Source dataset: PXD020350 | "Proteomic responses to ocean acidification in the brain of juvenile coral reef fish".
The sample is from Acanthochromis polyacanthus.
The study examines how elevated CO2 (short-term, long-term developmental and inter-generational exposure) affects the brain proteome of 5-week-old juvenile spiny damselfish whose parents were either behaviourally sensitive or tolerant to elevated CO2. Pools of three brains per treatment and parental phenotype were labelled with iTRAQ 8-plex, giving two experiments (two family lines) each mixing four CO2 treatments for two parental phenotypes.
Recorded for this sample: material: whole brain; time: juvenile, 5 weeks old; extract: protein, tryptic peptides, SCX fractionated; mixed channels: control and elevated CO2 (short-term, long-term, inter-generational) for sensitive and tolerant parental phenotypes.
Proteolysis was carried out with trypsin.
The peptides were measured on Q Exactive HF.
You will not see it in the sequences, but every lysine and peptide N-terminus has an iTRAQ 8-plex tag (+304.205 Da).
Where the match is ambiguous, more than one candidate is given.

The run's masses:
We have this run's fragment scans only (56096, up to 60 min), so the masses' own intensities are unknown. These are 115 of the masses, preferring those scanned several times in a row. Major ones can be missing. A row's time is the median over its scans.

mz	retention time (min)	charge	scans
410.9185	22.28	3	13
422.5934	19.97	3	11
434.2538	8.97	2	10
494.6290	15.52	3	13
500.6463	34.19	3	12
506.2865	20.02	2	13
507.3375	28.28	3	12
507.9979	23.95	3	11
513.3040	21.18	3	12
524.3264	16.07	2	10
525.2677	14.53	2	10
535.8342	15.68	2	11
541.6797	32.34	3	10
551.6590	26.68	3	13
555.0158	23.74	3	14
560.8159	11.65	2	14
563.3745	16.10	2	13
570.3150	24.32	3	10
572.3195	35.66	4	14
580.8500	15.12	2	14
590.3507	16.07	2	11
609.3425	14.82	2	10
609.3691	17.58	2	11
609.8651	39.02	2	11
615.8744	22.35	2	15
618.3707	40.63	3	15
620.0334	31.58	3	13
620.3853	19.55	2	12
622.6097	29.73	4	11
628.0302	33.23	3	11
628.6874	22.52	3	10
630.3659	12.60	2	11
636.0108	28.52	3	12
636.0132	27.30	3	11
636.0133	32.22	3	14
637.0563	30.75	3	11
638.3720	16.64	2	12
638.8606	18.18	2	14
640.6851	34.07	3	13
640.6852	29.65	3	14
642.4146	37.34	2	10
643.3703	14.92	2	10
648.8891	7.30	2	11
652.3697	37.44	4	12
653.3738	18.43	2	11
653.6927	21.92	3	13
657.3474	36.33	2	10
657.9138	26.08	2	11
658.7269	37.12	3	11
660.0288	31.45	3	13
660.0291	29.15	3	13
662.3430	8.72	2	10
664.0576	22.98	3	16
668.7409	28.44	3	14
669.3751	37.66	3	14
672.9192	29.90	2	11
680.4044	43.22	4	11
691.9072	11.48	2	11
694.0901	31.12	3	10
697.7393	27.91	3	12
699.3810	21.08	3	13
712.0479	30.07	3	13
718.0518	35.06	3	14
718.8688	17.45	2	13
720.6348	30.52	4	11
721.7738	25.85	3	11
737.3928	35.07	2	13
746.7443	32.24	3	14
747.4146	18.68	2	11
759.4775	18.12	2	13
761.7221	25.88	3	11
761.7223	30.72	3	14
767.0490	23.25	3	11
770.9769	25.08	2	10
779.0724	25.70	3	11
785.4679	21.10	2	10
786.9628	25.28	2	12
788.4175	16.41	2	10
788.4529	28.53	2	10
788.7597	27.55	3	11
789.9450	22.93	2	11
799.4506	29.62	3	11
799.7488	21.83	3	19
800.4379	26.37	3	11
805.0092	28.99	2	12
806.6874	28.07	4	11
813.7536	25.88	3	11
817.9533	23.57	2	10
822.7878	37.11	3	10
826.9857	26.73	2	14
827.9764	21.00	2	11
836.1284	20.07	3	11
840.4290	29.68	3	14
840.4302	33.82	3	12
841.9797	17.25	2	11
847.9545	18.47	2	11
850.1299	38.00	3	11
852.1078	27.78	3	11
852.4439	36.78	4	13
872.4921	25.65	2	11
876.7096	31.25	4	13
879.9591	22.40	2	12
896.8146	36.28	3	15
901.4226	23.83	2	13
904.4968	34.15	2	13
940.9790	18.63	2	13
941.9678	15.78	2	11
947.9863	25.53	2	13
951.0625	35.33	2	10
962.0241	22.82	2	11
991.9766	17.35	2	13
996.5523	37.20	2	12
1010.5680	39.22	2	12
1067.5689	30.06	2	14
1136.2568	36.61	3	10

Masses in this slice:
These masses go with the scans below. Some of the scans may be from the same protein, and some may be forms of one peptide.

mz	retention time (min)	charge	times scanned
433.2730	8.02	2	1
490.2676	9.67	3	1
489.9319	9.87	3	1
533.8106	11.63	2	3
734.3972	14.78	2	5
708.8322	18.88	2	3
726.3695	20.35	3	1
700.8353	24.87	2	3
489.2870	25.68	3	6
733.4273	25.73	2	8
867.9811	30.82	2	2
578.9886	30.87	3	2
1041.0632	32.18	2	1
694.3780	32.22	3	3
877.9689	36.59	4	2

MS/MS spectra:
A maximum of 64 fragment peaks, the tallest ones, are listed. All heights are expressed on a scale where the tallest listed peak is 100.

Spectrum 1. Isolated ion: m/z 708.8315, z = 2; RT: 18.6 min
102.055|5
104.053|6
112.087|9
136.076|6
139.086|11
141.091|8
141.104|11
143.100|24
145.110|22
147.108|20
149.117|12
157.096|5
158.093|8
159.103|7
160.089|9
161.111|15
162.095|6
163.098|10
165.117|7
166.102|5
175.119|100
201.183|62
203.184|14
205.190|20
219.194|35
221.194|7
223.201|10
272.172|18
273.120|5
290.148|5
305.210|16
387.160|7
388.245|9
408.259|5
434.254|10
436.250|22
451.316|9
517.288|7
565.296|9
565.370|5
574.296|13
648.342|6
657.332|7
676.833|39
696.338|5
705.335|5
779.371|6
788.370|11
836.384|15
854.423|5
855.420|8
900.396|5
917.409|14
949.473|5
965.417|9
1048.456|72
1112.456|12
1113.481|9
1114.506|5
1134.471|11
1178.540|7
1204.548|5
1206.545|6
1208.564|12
Peak annotations: 175.12 = y(1) +R | 290.15 = y(2) +D | 574.30 = y(5) +GLN | 705.34 = y(6) +M | 436.25 = b(1) +M | 565.30 = b(2) +E | 900.40 = b(5) +M[Oxidation]MG | 158.09 = y(1)-17 | 273.12 = y(2)-17 | 387.16 = y(3)-17 | 788.37 = y(7)-64 | 917.41 = y(8)-64 | 779.37 = b(4)-64 | 949.47 = b(6)-64 | 408.26 = a(1) | 676.83 = prec-64^2 | 102.06 = imm E | 104.05 = imm M | 112.09 = imm R-17
Candidate sequences:
#1 MEM[Oxidation]MGLNDR [low]
#2 MEMM[Oxidation]GLNDR [low]
#3 M[Oxidation]EMMGLNDR [very low]
Positional isomers that this scan does not fully resolve.
Source protein: Glial fibrillary acidic protein (A0A3Q1G9U1)

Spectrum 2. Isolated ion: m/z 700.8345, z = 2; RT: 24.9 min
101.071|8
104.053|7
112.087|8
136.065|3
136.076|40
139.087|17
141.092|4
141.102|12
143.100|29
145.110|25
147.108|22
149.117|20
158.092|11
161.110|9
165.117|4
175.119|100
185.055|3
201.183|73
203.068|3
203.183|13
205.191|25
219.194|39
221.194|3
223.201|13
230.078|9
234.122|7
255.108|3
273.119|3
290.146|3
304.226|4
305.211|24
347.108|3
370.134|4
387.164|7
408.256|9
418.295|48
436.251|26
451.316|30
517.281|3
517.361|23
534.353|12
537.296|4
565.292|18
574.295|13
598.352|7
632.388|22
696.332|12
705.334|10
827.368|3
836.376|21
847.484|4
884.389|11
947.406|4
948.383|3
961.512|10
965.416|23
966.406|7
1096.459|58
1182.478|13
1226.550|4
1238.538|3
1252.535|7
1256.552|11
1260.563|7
Peak annotations: 175.12 = y(1) +R | 290.15 = y(2) +D | 517.28 = y(4) +LN | 574.30 = y(5) +G | 705.33 = y(6) +M | 836.38 = y(7) +M | 965.42 = y(8) +E | 436.25 = b(1) +M | 565.29 = b(2) +E | 696.33 = b(3) +M | 827.37 = b(4) +M | 884.39 = b(5) +G | 1226.55 = b(8) +LND | 158.09 = y(1)-17 | 273.12 = y(2)-17 | 387.16 = y(3)-17 | 947.41 = y(8)-18 | 948.38 = y(8)-17 | 408.26 = a(1) | 537.30 = a(2) | 104.05 = imm M | 112.09 = imm R-17 | 305.21 = whole tag
Candidate sequences:
#1 MEMMGLNDR [very high]
Source protein: Glial fibrillary acidic protein (A0A3Q1G9U1)

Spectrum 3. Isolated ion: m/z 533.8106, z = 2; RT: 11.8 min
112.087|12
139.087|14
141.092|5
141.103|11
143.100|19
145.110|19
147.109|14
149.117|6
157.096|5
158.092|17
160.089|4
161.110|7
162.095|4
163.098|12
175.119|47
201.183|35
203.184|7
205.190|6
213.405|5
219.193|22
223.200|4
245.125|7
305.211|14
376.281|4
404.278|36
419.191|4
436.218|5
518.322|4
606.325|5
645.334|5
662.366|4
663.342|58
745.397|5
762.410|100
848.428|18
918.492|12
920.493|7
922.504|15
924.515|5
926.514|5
Peak annotations: 175.12 = y(1) +R | 436.22 = y(4) +SSS | 606.33 = y(6) +GL | 663.34 = y(7) +G | 404.28 = b(1) +V | 518.32 = b(3) +GG | 158.09 = y(1)-17 | 245.13 = y(2)-17 | 419.19 = y(4)-17 | 645.33 = y(7)-18 | 376.28 = a(1) | 112.09 = imm R-17 | 305.21 = whole tag
Candidate sequences:
#1 VGGLSSSR [very high]
Source protein: Glial fibrillary acidic protein (A0A3Q1G9U1)

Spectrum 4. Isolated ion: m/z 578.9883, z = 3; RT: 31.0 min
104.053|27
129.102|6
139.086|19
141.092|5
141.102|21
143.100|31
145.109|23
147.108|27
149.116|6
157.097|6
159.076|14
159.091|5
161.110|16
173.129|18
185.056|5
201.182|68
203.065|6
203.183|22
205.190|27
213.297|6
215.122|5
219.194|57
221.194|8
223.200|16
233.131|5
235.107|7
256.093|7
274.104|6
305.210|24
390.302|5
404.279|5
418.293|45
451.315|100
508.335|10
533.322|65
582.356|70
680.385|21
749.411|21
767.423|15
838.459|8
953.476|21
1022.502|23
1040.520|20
Peak annotations: 451.32 = y(1) +K | 582.36 = y(2) +M | 418.29 = b(1) +L | 533.32 = b(2) +D | 680.39 = b(3) +F | 767.42 = b(4) +S | 838.46 = b(5) +A | 953.48 = b(6) +D | 1040.52 = b(7) +S | 749.41 = b(4)-18 | 1022.50 = b(7)-18 | 390.30 = a(1) | 159.08 = internal-SA | 185.06 = internal-DS-18 | 203.07 = internal-DS | 235.11 = internal-FS | 256.09 = internal-SAD-18 | 274.10 = internal-SAD | 104.05 = imm M | 305.21 = whole tag
Candidate sequences:
#1 LDFSADSLMK [very high]
Source protein: Glial fibrillary acidic protein (A0A3Q1G9U1)

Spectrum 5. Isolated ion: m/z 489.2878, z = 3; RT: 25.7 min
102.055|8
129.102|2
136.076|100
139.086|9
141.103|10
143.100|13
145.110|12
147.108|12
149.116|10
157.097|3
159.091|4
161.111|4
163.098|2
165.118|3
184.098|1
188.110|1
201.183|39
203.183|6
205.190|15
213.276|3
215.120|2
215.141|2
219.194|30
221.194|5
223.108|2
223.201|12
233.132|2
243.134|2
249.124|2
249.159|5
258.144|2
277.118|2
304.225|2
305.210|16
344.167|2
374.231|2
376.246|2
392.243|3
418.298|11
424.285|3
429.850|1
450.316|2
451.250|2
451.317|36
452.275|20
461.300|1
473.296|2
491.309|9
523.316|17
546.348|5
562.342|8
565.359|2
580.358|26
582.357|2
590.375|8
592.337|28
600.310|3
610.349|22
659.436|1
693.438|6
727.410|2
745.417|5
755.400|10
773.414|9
Peak annotations: 451.32 = y(1) +K | 580.36 = y(2) +E | 693.44 = y(3) +I | 452.28 = b(1) +F | 523.32 = b(2) +A | 610.35 = b(3) +S | 773.41 = b(4) +Y | 562.34 = y(2)-18 | 592.34 = b(3)-18 | 755.40 = b(4)-18 | 424.29 = a(1) | 582.36 = a(3) | 745.42 = a(4) | 243.13 = internal-IE | 102.06 = imm E | 136.08 = imm Y | 305.21 = whole tag
Candidate sequences:
#1 FASYIEK [very high]
Source protein: Glial fibrillary acidic protein (A0A3Q1G9U1)

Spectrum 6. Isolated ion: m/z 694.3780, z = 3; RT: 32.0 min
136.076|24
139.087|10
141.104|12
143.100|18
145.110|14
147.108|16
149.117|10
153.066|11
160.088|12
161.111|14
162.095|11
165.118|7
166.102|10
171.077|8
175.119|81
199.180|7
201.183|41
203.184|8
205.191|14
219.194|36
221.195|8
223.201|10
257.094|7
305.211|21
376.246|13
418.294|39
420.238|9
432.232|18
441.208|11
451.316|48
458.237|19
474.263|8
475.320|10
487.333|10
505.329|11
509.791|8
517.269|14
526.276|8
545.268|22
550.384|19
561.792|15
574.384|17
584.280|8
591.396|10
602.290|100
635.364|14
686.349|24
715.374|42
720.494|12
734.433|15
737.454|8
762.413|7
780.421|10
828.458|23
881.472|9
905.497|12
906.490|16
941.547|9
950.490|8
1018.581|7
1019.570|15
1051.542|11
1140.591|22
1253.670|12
Peak annotations: 175.12 = y(1) +R | 458.24 = y(4) +PAD | 545.27 = y(5) +S | 602.29 = y(6) +G | 715.37 = y(7) +L | 828.46 = y(8) +L | 941.55 = y(9) +L | 526.28 = y(16)^3 | 418.29 = b(1) +I | 505.33 = b(2) +S | 780.42 = b(5) +MGS | 881.47 = b(6) +T | 1140.59 = b(9) +STA | 1253.67 = b(10) +L | 441.21 = y(4)-17 | 584.28 = y(6)-18 | 762.41 = b(5)-18 | 950.49 = b(7)-18 | 1051.54 = b(8)-18 | 305.21 = whole tag
Candidate sequences:
#1 ISMGSTSTALLLGSPADR [very high]
Source protein: Glial fibrillary acidic protein (A0A3Q1G9U1)
Probable second peptide in the scan: TTGAVGNIVAATGLVK (3+, m/z 694.09): 451.32 = y(1) | 550.38 = y(2) | 635.36 = b(4) | 720.49 = y(4) | 734.43 = b(5) | 905.50 = b(7) | 1018.58 = b(8)

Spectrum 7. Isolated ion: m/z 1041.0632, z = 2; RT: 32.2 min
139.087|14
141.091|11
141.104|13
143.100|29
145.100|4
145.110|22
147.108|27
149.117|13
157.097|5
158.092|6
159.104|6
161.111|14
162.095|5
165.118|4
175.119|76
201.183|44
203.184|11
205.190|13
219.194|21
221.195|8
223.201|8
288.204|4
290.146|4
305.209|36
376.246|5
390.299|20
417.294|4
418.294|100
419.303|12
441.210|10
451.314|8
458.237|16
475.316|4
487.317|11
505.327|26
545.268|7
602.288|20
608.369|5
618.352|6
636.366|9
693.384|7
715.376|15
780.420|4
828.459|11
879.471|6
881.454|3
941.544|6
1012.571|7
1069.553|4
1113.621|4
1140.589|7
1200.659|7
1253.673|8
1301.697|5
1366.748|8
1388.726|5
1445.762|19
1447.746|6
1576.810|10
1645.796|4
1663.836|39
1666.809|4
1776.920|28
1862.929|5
The same neutral mass as scan 6, at another charge and at about the same time. Recurring here: scan 6's b(10), y(1), y(4), y(5), y(6), y(7), y(8) and y(9).
Peak annotations: 175.12 = y(1) +R | 290.15 = y(2) +D | 458.24 = y(4) +PA | 545.27 = y(5) +S | 602.29 = y(6) +G | 715.38 = y(7) +L | 828.46 = y(8) +L | 941.54 = y(9) +L | 1012.57 = y(10) +A | 1113.62 = y(11) +T | 1200.66 = y(12) +S | 1301.70 = y(13) +T | 1388.73 = y(14) +S | 1445.76 = y(15) +G | 1576.81 = y(16) +M | 1663.84 = y(17) +S | 418.29 = b(1) +I | 505.33 = b(2) +S | 636.37 = b(3) +M | 693.38 = b(4) +G | 780.42 = b(5) +S | 881.45 = b(6) +T | 1069.55 = b(8) +ST | 1140.59 = b(9) +A | 1253.67 = b(10) +L | 1366.75 = b(11) +L | 158.09 = y(1)-17 | 441.21 = y(4)-17 | 1645.80 = y(17)-18 | 487.32 = b(2)-18 | 618.35 = b(3)-18 | 390.30 = a(1) | 608.37 = a(3)
Candidate sequences:
#1 ISMGSTSTALLLGSPADR [very high]
Source protein: Glial fibrillary acidic protein (A0A3Q1G9U1)

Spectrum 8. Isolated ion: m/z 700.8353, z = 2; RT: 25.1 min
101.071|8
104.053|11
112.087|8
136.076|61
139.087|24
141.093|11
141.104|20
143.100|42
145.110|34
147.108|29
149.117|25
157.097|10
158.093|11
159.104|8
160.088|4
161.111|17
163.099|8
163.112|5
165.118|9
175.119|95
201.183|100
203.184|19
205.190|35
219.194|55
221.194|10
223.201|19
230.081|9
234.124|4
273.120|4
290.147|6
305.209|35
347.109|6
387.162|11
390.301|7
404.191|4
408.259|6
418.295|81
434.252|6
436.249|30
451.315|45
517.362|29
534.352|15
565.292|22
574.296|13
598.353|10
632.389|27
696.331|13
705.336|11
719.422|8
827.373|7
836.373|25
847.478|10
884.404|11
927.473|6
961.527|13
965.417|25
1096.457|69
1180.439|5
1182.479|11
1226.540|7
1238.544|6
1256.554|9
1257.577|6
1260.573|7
The same precursor as scan 2 and at about the same time. The peaks in common include that scan's b(5), b(8), y(1), y(2), y(5), y(6), y(7) and y(8).
Peak annotations: 175.12 = y(1) +R | 290.15 = y(2) +D | 404.19 = y(3) +N | 574.30 = y(5) +GL | 705.34 = y(6) +M | 836.37 = y(7) +M | 965.42 = y(8) +E | 436.25 = b(1) +M | 565.29 = b(2) +E | 696.33 = b(3) +M | 827.37 = b(4) +M | 884.40 = b(5) +G | 1226.54 = b(8) +LND | 158.09 = y(1)-17 | 273.12 = y(2)-17 | 387.16 = y(3)-17 | 408.26 = a(1) | 104.05 = imm M | 112.09 = imm R-17
Candidate sequences:
#1 MEMMGLNDR [very high]
Source protein: Glial fibrillary acidic protein (A0A3Q1G9U1)

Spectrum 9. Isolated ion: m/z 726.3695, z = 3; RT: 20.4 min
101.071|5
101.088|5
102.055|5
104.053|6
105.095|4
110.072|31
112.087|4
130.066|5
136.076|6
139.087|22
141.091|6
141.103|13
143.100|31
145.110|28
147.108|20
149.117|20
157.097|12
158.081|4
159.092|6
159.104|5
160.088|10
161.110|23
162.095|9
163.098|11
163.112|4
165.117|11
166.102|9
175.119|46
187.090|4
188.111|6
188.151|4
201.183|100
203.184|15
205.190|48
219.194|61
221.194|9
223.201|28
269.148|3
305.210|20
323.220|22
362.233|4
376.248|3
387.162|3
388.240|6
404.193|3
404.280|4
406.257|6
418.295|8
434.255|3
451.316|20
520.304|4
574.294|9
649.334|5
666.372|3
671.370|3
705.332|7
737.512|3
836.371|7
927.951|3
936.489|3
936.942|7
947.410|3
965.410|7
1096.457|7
Compared with scan 8, this peptide measures about 776.43 Da heavier. Shared peaks include that scan's y(1), y(3), y(5), y(6), y(7) and y(8).
Peak annotations: 175.12 = y(1) +R | 404.19 = y(3) +ND | 574.29 = y(5) +GL | 705.33 = y(6) +M | 836.37 = y(7) +M | 965.41 = y(8) +E | 1096.46 = y(9) +M | 406.26 = b(1) +T | 520.30 = b(2) +N | 649.33 = b(3) +E | 671.37 = b(6)^2 +KME | 387.16 = y(3)-17 | 947.41 = y(8)-18 | 102.06 = imm E | 104.05 = imm M | 112.09 = imm R-17 | 305.21 = whole tag
Candidate sequences:
#1 TNEKMEMMGLNDR [high]
Source protein: Glial fibrillary acidic protein (A0A3Q1G9U1)

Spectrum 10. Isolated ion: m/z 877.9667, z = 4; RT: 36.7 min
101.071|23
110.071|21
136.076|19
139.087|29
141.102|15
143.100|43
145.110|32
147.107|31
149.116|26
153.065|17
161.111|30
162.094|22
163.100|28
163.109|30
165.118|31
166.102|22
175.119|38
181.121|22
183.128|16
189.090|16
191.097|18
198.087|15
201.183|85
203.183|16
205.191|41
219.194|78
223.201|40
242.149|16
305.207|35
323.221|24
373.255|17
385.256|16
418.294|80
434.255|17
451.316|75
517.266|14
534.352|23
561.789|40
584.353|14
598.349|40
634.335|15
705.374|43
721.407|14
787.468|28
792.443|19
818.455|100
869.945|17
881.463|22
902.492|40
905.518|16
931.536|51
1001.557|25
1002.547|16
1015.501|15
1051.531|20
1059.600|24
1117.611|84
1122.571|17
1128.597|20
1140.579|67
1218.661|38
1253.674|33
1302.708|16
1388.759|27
Relative to scan 6, this peptide measures about 1427.73 Da heavier. Shared peaks include that scan's b(1), b(6), b(9) and b(10).
Peak annotations: 451.32 = y(1) +K | 598.35 = y(2) +M[Oxidation] | 1015.50 = y(16)^2 | 1128.60 = y(18)^2 +LL | 418.29 = b(1) +I | 881.46 = b(6) | 1140.58 = b(9) +STA | 1253.67 = b(10) +L | 534.35 = y(2)-64 | 1051.53 = b(8)-18 | 1122.57 = b(9)-18
Candidate sequences:
#1 ISMGSTSTALLLGSPADRLDFSADSLM[Oxidation]K [high]
Source protein: Glial fibrillary acidic protein (A0A3Q1G9U1)

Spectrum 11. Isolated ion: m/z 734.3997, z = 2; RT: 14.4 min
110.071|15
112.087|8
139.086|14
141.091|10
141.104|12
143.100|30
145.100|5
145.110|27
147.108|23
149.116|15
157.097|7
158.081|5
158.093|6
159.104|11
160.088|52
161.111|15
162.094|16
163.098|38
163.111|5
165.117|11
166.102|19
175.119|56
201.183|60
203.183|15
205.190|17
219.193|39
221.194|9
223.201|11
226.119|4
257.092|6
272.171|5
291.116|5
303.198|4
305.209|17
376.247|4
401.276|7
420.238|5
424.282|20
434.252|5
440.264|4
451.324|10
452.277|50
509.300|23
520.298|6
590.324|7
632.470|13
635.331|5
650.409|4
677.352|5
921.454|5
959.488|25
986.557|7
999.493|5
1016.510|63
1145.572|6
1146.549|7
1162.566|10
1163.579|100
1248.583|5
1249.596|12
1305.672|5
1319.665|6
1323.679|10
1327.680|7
Peak annotations: 175.12 = y(1) +R | 590.32 = y(6) | 677.35 = y(7) +S | 959.49 = y(10) +PQG | 1016.51 = y(11) +G | 452.28 = b(1) +F | 509.30 = b(2) +G | 158.09 = y(1)-17 | 999.49 = y(11)-17 | 424.28 = a(1) | 112.09 = imm R-17 | 305.21 = whole tag
Candidate sequences:
#1 FGPQGSGSTAVR [high]
Source protein: Glial fibrillary acidic protein (A0A3Q1G9U1)

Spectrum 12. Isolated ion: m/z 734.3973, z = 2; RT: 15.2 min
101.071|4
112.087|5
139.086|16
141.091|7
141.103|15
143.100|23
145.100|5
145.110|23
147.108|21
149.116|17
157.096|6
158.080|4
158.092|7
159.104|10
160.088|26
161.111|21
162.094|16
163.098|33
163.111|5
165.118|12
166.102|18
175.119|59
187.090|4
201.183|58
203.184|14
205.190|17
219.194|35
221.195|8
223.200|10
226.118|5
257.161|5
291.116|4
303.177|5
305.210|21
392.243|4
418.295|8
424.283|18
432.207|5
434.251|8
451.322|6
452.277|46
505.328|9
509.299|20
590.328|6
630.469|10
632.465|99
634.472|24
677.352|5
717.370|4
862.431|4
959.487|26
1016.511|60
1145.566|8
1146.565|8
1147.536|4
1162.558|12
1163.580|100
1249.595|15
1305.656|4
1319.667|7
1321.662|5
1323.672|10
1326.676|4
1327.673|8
Same precursor as scan 11. Shared peaks include scan 11's b(1), b(2), y(1), y(6), y(7), y(10) and y(11).
Peak annotations: 175.12 = y(1) +R | 590.33 = y(6) | 677.35 = y(7) +S | 862.43 = y(9) +QG | 959.49 = y(10) +P | 1016.51 = y(11) +G | 452.28 = b(1) +F | 509.30 = b(2) +G | 158.09 = y(1)-17 | 257.16 = y(2)-17 | 424.28 = a(1) | 101.07 = imm Q | 112.09 = imm R-17 | 305.21 = whole tag
Candidate sequences:
#1 FGPQGSGSTAVR [very high]
Source protein: Glial fibrillary acidic protein (A0A3Q1G9U1)

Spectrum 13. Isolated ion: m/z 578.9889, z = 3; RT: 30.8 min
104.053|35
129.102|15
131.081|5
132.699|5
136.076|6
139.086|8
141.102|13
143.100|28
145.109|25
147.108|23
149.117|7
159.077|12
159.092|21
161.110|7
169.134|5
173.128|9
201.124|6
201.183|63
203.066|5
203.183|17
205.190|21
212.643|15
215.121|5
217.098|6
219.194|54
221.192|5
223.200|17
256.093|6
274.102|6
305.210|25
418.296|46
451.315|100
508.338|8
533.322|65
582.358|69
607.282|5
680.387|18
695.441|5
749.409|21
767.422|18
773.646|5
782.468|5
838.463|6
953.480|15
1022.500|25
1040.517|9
Same precursor as scan 4 and at about the same time. The peaks in common include that scan's b(2), b(3), b(4), b(5), b(6), b(7), y(1) and y(2).
Peak annotations: 451.32 = y(1) +K | 582.36 = y(2) +M | 695.44 = y(3) +L | 782.47 = y(4) +S | 418.30 = b(1) +L | 533.32 = b(2) +D | 680.39 = b(3) +F | 767.42 = b(4) +S | 838.46 = b(5) +A | 953.48 = b(6) +D | 1040.52 = b(7) +S | 749.41 = b(4)-18 | 1022.50 = b(7)-18 | 131.08 = internal-SA-28 | 159.08 = internal-SA | 173.13 = internal-SL-28 | 201.12 = internal-SL | 203.07 = internal-DS | 256.09 = internal-SAD-18 | 274.10 = internal-SAD | 104.05 = imm M | 305.21 = whole tag
Candidate sequences:
#1 LDFSADSLMK [very high]
Source protein: Glial fibrillary acidic protein (A0A3Q1G9U1)

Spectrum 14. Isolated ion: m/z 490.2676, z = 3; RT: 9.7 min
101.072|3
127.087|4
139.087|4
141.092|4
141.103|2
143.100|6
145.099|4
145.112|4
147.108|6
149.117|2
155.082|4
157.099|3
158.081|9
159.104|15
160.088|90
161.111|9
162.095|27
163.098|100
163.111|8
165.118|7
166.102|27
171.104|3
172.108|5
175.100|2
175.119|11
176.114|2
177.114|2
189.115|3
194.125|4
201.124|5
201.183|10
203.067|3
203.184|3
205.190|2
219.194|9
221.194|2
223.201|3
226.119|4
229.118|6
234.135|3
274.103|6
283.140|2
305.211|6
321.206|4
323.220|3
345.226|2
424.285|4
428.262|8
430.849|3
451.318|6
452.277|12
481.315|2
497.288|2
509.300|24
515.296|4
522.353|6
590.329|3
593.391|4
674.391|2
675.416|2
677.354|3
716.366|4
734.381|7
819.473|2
Peak annotations: 175.12 = y(1) +R | 345.23 = y(3) +AV | 590.33 = y(6) +GST | 677.35 = y(7) +S | 734.38 = y(8) +G | 452.28 = b(1) +F | 509.30 = b(2) +G | 428.26 = y(4)-18 | 515.30 = y(5)-18 | 716.37 = y(8)-18 | 424.29 = a(1) | 481.32 = a(2) | 101.07 = imm Q | 305.21 = whole tag
Candidate sequences:
#1 FGPQGSGSTAVR isolated at M+1 [very high]
Source protein: Glial fibrillary acidic protein (A0A3Q1G9U1)

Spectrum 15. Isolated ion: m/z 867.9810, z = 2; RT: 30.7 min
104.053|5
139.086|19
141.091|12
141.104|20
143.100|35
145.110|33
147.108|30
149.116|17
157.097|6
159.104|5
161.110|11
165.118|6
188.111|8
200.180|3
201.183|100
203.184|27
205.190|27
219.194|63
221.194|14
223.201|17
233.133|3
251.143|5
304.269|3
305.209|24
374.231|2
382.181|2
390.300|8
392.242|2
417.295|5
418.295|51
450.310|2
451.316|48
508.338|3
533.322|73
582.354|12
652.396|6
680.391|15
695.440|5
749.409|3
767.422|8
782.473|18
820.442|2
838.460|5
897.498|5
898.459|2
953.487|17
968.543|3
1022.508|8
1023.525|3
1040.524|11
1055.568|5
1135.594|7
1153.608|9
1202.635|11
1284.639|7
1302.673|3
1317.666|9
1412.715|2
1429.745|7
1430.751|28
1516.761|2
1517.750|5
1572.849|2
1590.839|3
Same neutral mass as scan 13, at another charge and at about the same time. Recurring here: scan 13's b(4), b(5), b(6), b(7), y(1), y(2), y(3) and y(4).
Peak annotations: 451.32 = y(1) +K | 582.35 = y(2) +M | 695.44 = y(3) +L | 782.47 = y(4) +S | 897.50 = y(5) +D | 968.54 = y(6) +A | 1055.57 = y(7) +S | 1202.64 = y(8) +F | 1317.67 = y(9) +D | 418.30 = b(1) +L | 533.32 = b(2) +D | 680.39 = b(3) +F | 767.42 = b(4) +S | 838.46 = b(5) +A | 953.49 = b(6) +D | 1040.52 = b(7) +S | 1153.61 = b(8) +L | 1284.64 = b(9) +M | 749.41 = b(4)-18 | 820.44 = b(5)-18 | 1022.51 = b(7)-18 | 1135.59 = b(8)-18 | 390.30 = a(1) | 652.40 = a(3) | 104.05 = imm M | 305.21 = whole tag
Candidate sequences:
#1 LDFSADSLMK [very high]
Source protein: Glial fibrillary acidic protein (A0A3Q1G9U1)

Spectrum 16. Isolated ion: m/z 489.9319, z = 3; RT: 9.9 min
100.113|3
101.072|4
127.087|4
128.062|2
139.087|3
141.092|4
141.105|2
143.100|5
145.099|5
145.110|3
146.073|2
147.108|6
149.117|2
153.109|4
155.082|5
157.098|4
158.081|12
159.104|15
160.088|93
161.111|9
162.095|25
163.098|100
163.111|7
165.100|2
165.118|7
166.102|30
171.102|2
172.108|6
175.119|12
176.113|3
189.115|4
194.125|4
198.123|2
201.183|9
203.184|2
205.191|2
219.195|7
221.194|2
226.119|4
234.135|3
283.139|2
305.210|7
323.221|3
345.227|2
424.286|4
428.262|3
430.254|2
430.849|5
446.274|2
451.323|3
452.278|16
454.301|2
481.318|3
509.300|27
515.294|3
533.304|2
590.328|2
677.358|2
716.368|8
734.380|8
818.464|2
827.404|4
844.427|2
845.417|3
Same neutral mass as scan 12, at another charge, but 5 min earlier. Recurring here: scan 12's b(1), b(2), y(1), y(6) and y(7).
Peak annotations: 175.12 = y(1) +R | 345.23 = y(3) +AV | 446.27 = y(4) +T | 533.30 = y(5) +S | 590.33 = y(6) +G | 677.36 = y(7) +S | 734.38 = y(8) +G | 452.28 = b(1) +F | 509.30 = b(2) +G | 428.26 = y(4)-18 | 515.29 = y(5)-18 | 716.37 = y(8)-18 | 844.43 = y(9)-18 | 845.42 = y(9)-17 | 424.29 = a(1) | 101.07 = imm Q
Candidate sequences:
#1 FGPQGSGSTAVR [very high]
Source protein: Glial fibrillary acidic protein (A0A3Q1G9U1)

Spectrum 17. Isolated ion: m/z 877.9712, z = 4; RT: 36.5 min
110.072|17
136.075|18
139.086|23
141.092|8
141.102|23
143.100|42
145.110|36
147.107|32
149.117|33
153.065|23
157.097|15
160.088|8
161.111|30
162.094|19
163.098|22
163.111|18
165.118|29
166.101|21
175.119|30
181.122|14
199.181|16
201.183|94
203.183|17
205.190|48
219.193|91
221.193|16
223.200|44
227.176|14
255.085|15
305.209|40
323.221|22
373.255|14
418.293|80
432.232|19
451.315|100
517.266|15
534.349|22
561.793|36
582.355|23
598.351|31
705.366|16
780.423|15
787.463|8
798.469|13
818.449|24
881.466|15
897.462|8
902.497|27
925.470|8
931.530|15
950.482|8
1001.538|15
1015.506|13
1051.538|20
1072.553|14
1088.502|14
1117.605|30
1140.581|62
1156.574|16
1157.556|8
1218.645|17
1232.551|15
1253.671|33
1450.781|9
Same precursor as scan 10 and at about the same time. Recurring here: scan 10's b(1), b(6), b(9), b(10), y(1), y(2) and y(16)^2.
Peak annotations: 451.32 = y(1) +K | 598.35 = y(2) +M[Oxidation] | 798.47 = y(4) +SL | 1218.65 = y(8) | 1015.51 = y(16)^2 | 418.29 = b(1) +I | 780.42 = b(5) | 881.47 = b(6) +T | 1140.58 = b(9) +STA | 1253.67 = b(10) +L | 534.35 = y(2)-64 | 950.48 = b(7)-18 | 1051.54 = b(8)-18 | 305.21 = whole tag
Candidate sequences:
#1 ISMGSTSTALLLGSPADRLDFSADSLM[Oxidation]K [high]
Source protein: Glial fibrillary acidic protein (A0A3Q1G9U1)

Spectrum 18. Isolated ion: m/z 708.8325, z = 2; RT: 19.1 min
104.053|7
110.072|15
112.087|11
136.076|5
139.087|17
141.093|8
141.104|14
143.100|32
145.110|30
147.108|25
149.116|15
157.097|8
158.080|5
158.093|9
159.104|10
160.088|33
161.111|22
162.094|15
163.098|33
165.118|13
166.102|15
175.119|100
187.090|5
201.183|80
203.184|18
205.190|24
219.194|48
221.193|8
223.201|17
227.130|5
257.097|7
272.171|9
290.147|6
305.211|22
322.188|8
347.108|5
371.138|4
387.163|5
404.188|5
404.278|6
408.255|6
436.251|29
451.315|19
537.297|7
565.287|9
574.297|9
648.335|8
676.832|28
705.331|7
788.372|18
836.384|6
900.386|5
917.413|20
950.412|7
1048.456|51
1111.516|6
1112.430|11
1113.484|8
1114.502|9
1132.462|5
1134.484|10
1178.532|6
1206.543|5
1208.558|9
Against scan 8, this peptide measures about 15.99 Da heavier. Shared peaks include scan 8's b(1), b(2), y(1), y(2), y(3), y(5) and y(6). Shifted by that mass: scan 8's b(5) to 900.39.
Peak annotations: 175.12 = y(1) +R | 290.15 = y(2) +D | 404.19 = y(3) +N | 574.30 = y(5) +GL | 705.33 = y(6) +M | 436.25 = b(1) +M | 565.29 = b(2) +E | 900.39 = b(5) +M[Oxidation]MG | 158.09 = y(1)-17 | 387.16 = y(3)-17 | 788.37 = y(7)-64 | 917.41 = y(8)-64 | 648.34 = b(3)-64 | 408.26 = a(1) | 537.30 = a(2) | 676.83 = prec-64^2 | 104.05 = imm M | 112.09 = imm R-17 | 305.21 = whole tag
Candidate sequences:
#1 MEM[Oxidation]MGLNDR [high]
Source protein: Glial fibrillary acidic protein (A0A3Q1G9U1)

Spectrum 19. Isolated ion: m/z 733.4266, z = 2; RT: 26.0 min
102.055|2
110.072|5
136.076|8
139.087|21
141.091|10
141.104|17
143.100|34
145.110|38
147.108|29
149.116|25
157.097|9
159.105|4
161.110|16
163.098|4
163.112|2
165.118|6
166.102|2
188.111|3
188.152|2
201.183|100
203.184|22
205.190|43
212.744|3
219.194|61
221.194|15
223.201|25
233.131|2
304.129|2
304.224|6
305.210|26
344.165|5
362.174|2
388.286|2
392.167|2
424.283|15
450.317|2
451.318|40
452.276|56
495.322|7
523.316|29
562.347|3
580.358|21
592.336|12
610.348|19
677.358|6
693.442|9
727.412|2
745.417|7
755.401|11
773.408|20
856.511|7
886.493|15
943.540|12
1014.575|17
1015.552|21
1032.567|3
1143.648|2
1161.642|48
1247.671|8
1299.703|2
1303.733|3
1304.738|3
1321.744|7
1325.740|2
The same neutral mass as scan 5, in a different charge state and at about the same time. Recurring here: scan 5's b(1), b(2), b(3), b(4), y(1), y(2) and y(3).
Peak annotations: 451.32 = y(1) +K | 580.36 = y(2) +E | 693.44 = y(3) +I | 856.51 = y(4) +Y | 943.54 = y(5) +S | 1014.58 = y(6) +A | 452.28 = b(1) +F | 523.32 = b(2) +A | 610.35 = b(3) +S | 773.41 = b(4) +Y | 886.49 = b(5) +I | 562.35 = y(2)-18 | 592.34 = b(3)-18 | 755.40 = b(4)-18 | 424.28 = a(1) | 495.32 = a(2) | 745.42 = a(4) | 102.06 = imm E | 136.08 = imm Y | 305.21 = whole tag
Candidate sequences:
#1 FASYIEK [very high]
Source protein: Glial fibrillary acidic protein (A0A3Q1G9U1)

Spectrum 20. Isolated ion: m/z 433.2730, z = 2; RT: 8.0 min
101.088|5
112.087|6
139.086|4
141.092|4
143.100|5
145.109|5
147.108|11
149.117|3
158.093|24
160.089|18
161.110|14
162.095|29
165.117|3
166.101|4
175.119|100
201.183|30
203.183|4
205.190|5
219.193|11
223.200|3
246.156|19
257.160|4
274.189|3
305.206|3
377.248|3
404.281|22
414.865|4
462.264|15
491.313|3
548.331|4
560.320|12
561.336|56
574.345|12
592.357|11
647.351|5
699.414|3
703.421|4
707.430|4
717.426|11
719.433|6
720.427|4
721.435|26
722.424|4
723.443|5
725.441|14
Peak annotations: no ion series assigned
Candidate sequences: none found

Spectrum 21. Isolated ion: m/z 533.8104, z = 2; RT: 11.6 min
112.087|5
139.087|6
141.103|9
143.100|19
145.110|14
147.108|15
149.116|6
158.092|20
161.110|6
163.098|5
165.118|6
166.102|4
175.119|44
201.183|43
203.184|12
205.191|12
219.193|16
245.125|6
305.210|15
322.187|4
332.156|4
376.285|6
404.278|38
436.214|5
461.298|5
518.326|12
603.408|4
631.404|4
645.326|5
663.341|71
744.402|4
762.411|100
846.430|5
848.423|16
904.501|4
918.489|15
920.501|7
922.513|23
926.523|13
The same precursor as scan 3 and at about the same time. Recurring here: that scan's b(1), b(3), y(1), y(4) and y(7).
Peak annotations: 175.12 = y(1) +R | 436.21 = y(4) +SSS | 663.34 = y(7) +GGL | 404.28 = b(1) +V | 461.30 = b(2) +G | 518.33 = b(3) +G | 631.40 = b(4) +L | 158.09 = y(1)-17 | 245.13 = y(2)-17 | 332.16 = y(3)-17 | 645.33 = y(7)-18 | 376.29 = a(1) | 603.41 = a(4) | 112.09 = imm R-17 | 305.21 = whole tag
Candidate sequences:
#1 VGGLSSSR [very high]
Source protein: Glial fibrillary acidic protein (A0A3Q1G9U1)

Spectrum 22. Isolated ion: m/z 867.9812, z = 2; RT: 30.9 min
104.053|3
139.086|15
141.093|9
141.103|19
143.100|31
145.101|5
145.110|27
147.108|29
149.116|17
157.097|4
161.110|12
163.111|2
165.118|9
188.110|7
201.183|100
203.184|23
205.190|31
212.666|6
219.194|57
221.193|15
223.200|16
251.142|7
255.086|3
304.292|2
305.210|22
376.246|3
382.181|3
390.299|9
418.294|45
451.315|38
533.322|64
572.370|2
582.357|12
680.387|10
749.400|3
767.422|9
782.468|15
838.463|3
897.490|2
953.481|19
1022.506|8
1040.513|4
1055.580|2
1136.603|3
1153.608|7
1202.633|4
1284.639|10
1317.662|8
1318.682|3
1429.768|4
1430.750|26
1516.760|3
The same precursor as scan 15 and at about the same time. The peaks in common include scan 15's b(9), y(1), y(2), y(4), y(5), y(7), y(8) and y(9).
Peak annotations: 451.32 = y(1) +K | 582.36 = y(2) +M | 782.47 = y(4) +SL | 897.49 = y(5) +D | 1055.58 = y(7) +SA | 1202.63 = y(8) +F | 1317.66 = y(9) +D | 418.29 = b(1) +L | 533.32 = b(2) +D | 680.39 = b(3) +F | 767.42 = b(4) +S | 838.46 = b(5) +A | 953.48 = b(6) +D | 1040.51 = b(7) +S | 1153.61 = b(8) +L | 1284.64 = b(9) +M | 749.40 = b(4)-18 | 1022.51 = b(7)-18 | 390.30 = a(1) | 104.05 = imm M | 305.21 = whole tag
Candidate sequences:
#1 LDFSADSLMK [very high]
Source protein: Glial fibrillary acidic protein (A0A3Q1G9U1)

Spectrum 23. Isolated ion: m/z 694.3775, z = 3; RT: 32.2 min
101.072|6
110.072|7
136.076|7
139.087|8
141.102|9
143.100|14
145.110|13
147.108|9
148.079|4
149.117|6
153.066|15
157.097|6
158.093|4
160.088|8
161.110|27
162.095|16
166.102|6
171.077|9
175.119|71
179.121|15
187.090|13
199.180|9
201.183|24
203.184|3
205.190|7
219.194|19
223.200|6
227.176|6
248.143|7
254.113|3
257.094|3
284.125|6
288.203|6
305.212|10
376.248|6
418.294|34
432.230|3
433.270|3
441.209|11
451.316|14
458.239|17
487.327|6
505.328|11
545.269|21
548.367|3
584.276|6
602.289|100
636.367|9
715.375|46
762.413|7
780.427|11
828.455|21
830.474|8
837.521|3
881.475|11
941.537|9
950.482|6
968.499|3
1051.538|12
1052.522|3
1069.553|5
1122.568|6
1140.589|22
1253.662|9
Same neutral mass as scan 7, at another charge and at about the same time. Recurring here: that scan's b(10), y(1), y(4), y(5), y(6), y(7), y(8) and y(9).
Peak annotations: 175.12 = y(1) +R | 458.24 = y(4) +PAD | 545.27 = y(5) +S | 602.29 = y(6) +G | 715.38 = y(7) +L | 828.46 = y(8) +L | 941.54 = y(9) +L | 418.29 = b(1) +I | 505.33 = b(2) +S | 636.37 = b(3) +M | 780.43 = b(5) +GS | 881.48 = b(6) +T | 968.50 = b(7) +S | 1069.55 = b(8) +T | 1140.59 = b(9) +A | 1253.66 = b(10) +L | 158.09 = y(1)-17 | 441.21 = y(4)-17 | 584.28 = y(6)-18 | 487.33 = b(2)-18 | 762.41 = b(5)-18 | 950.48 = b(7)-18 | 1051.54 = b(8)-18 | 1122.57 = b(9)-18 | 199.18 = internal-LL-28 | 227.18 = internal-LL | 284.13 = internal-PAD | 305.21 = whole tag
Candidate sequences:
#1 ISMGSTSTALLLGSPADR [very high]
Source protein: Glial fibrillary acidic protein (A0A3Q1G9U1)

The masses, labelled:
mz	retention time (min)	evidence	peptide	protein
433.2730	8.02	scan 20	not assigned	-
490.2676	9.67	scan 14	FGPQGSGSTAVR isolated at M+1	Glial fibrillary acidic protein (A0A3Q1G9U1)
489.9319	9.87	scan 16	FGPQGSGSTAVR	Glial fibrillary acidic protein (A0A3Q1G9U1)
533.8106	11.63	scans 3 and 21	VGGLSSSR	Glial fibrillary acidic protein (A0A3Q1G9U1)
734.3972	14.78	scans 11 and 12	FGPQGSGSTAVR	Glial fibrillary acidic protein (A0A3Q1G9U1)
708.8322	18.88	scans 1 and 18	MEM[Oxidation]MGLNDR	Glial fibrillary acidic protein (A0A3Q1G9U1)
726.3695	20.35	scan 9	TNEKMEMMGLNDR	Glial fibrillary acidic protein (A0A3Q1G9U1)
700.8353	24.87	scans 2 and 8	MEMMGLNDR	Glial fibrillary acidic protein (A0A3Q1G9U1)
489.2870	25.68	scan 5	FASYIEK	Glial fibrillary acidic protein (A0A3Q1G9U1)
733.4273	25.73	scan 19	FASYIEK	Glial fibrillary acidic protein (A0A3Q1G9U1)
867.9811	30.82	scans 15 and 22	LDFSADSLMK	Glial fibrillary acidic protein (A0A3Q1G9U1)
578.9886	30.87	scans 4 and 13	LDFSADSLMK	Glial fibrillary acidic protein (A0A3Q1G9U1)
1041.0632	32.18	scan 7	ISMGSTSTALLLGSPADR	Glial fibrillary acidic protein (A0A3Q1G9U1)
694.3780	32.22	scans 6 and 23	ISMGSTSTALLLGSPADR	Glial fibrillary acidic protein (A0A3Q1G9U1)
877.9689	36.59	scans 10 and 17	ISMGSTSTALLLGSPADRLDFSADSLM[Oxidation]K	Glial fibrillary acidic protein (A0A3Q1G9U1)

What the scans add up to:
- Scans 1, 2, 3, 4, 5, 6, 7, 8, 9, 10, 11, 12, 13, 14, 15, 16, 17, 18, 19, 21, 22 and 23: 8 peptides of Glial fibrillary acidic protein (A0A3Q1G9U1). These scans cover residues 14-33, 52-79 and 87-106 of its 456 residues.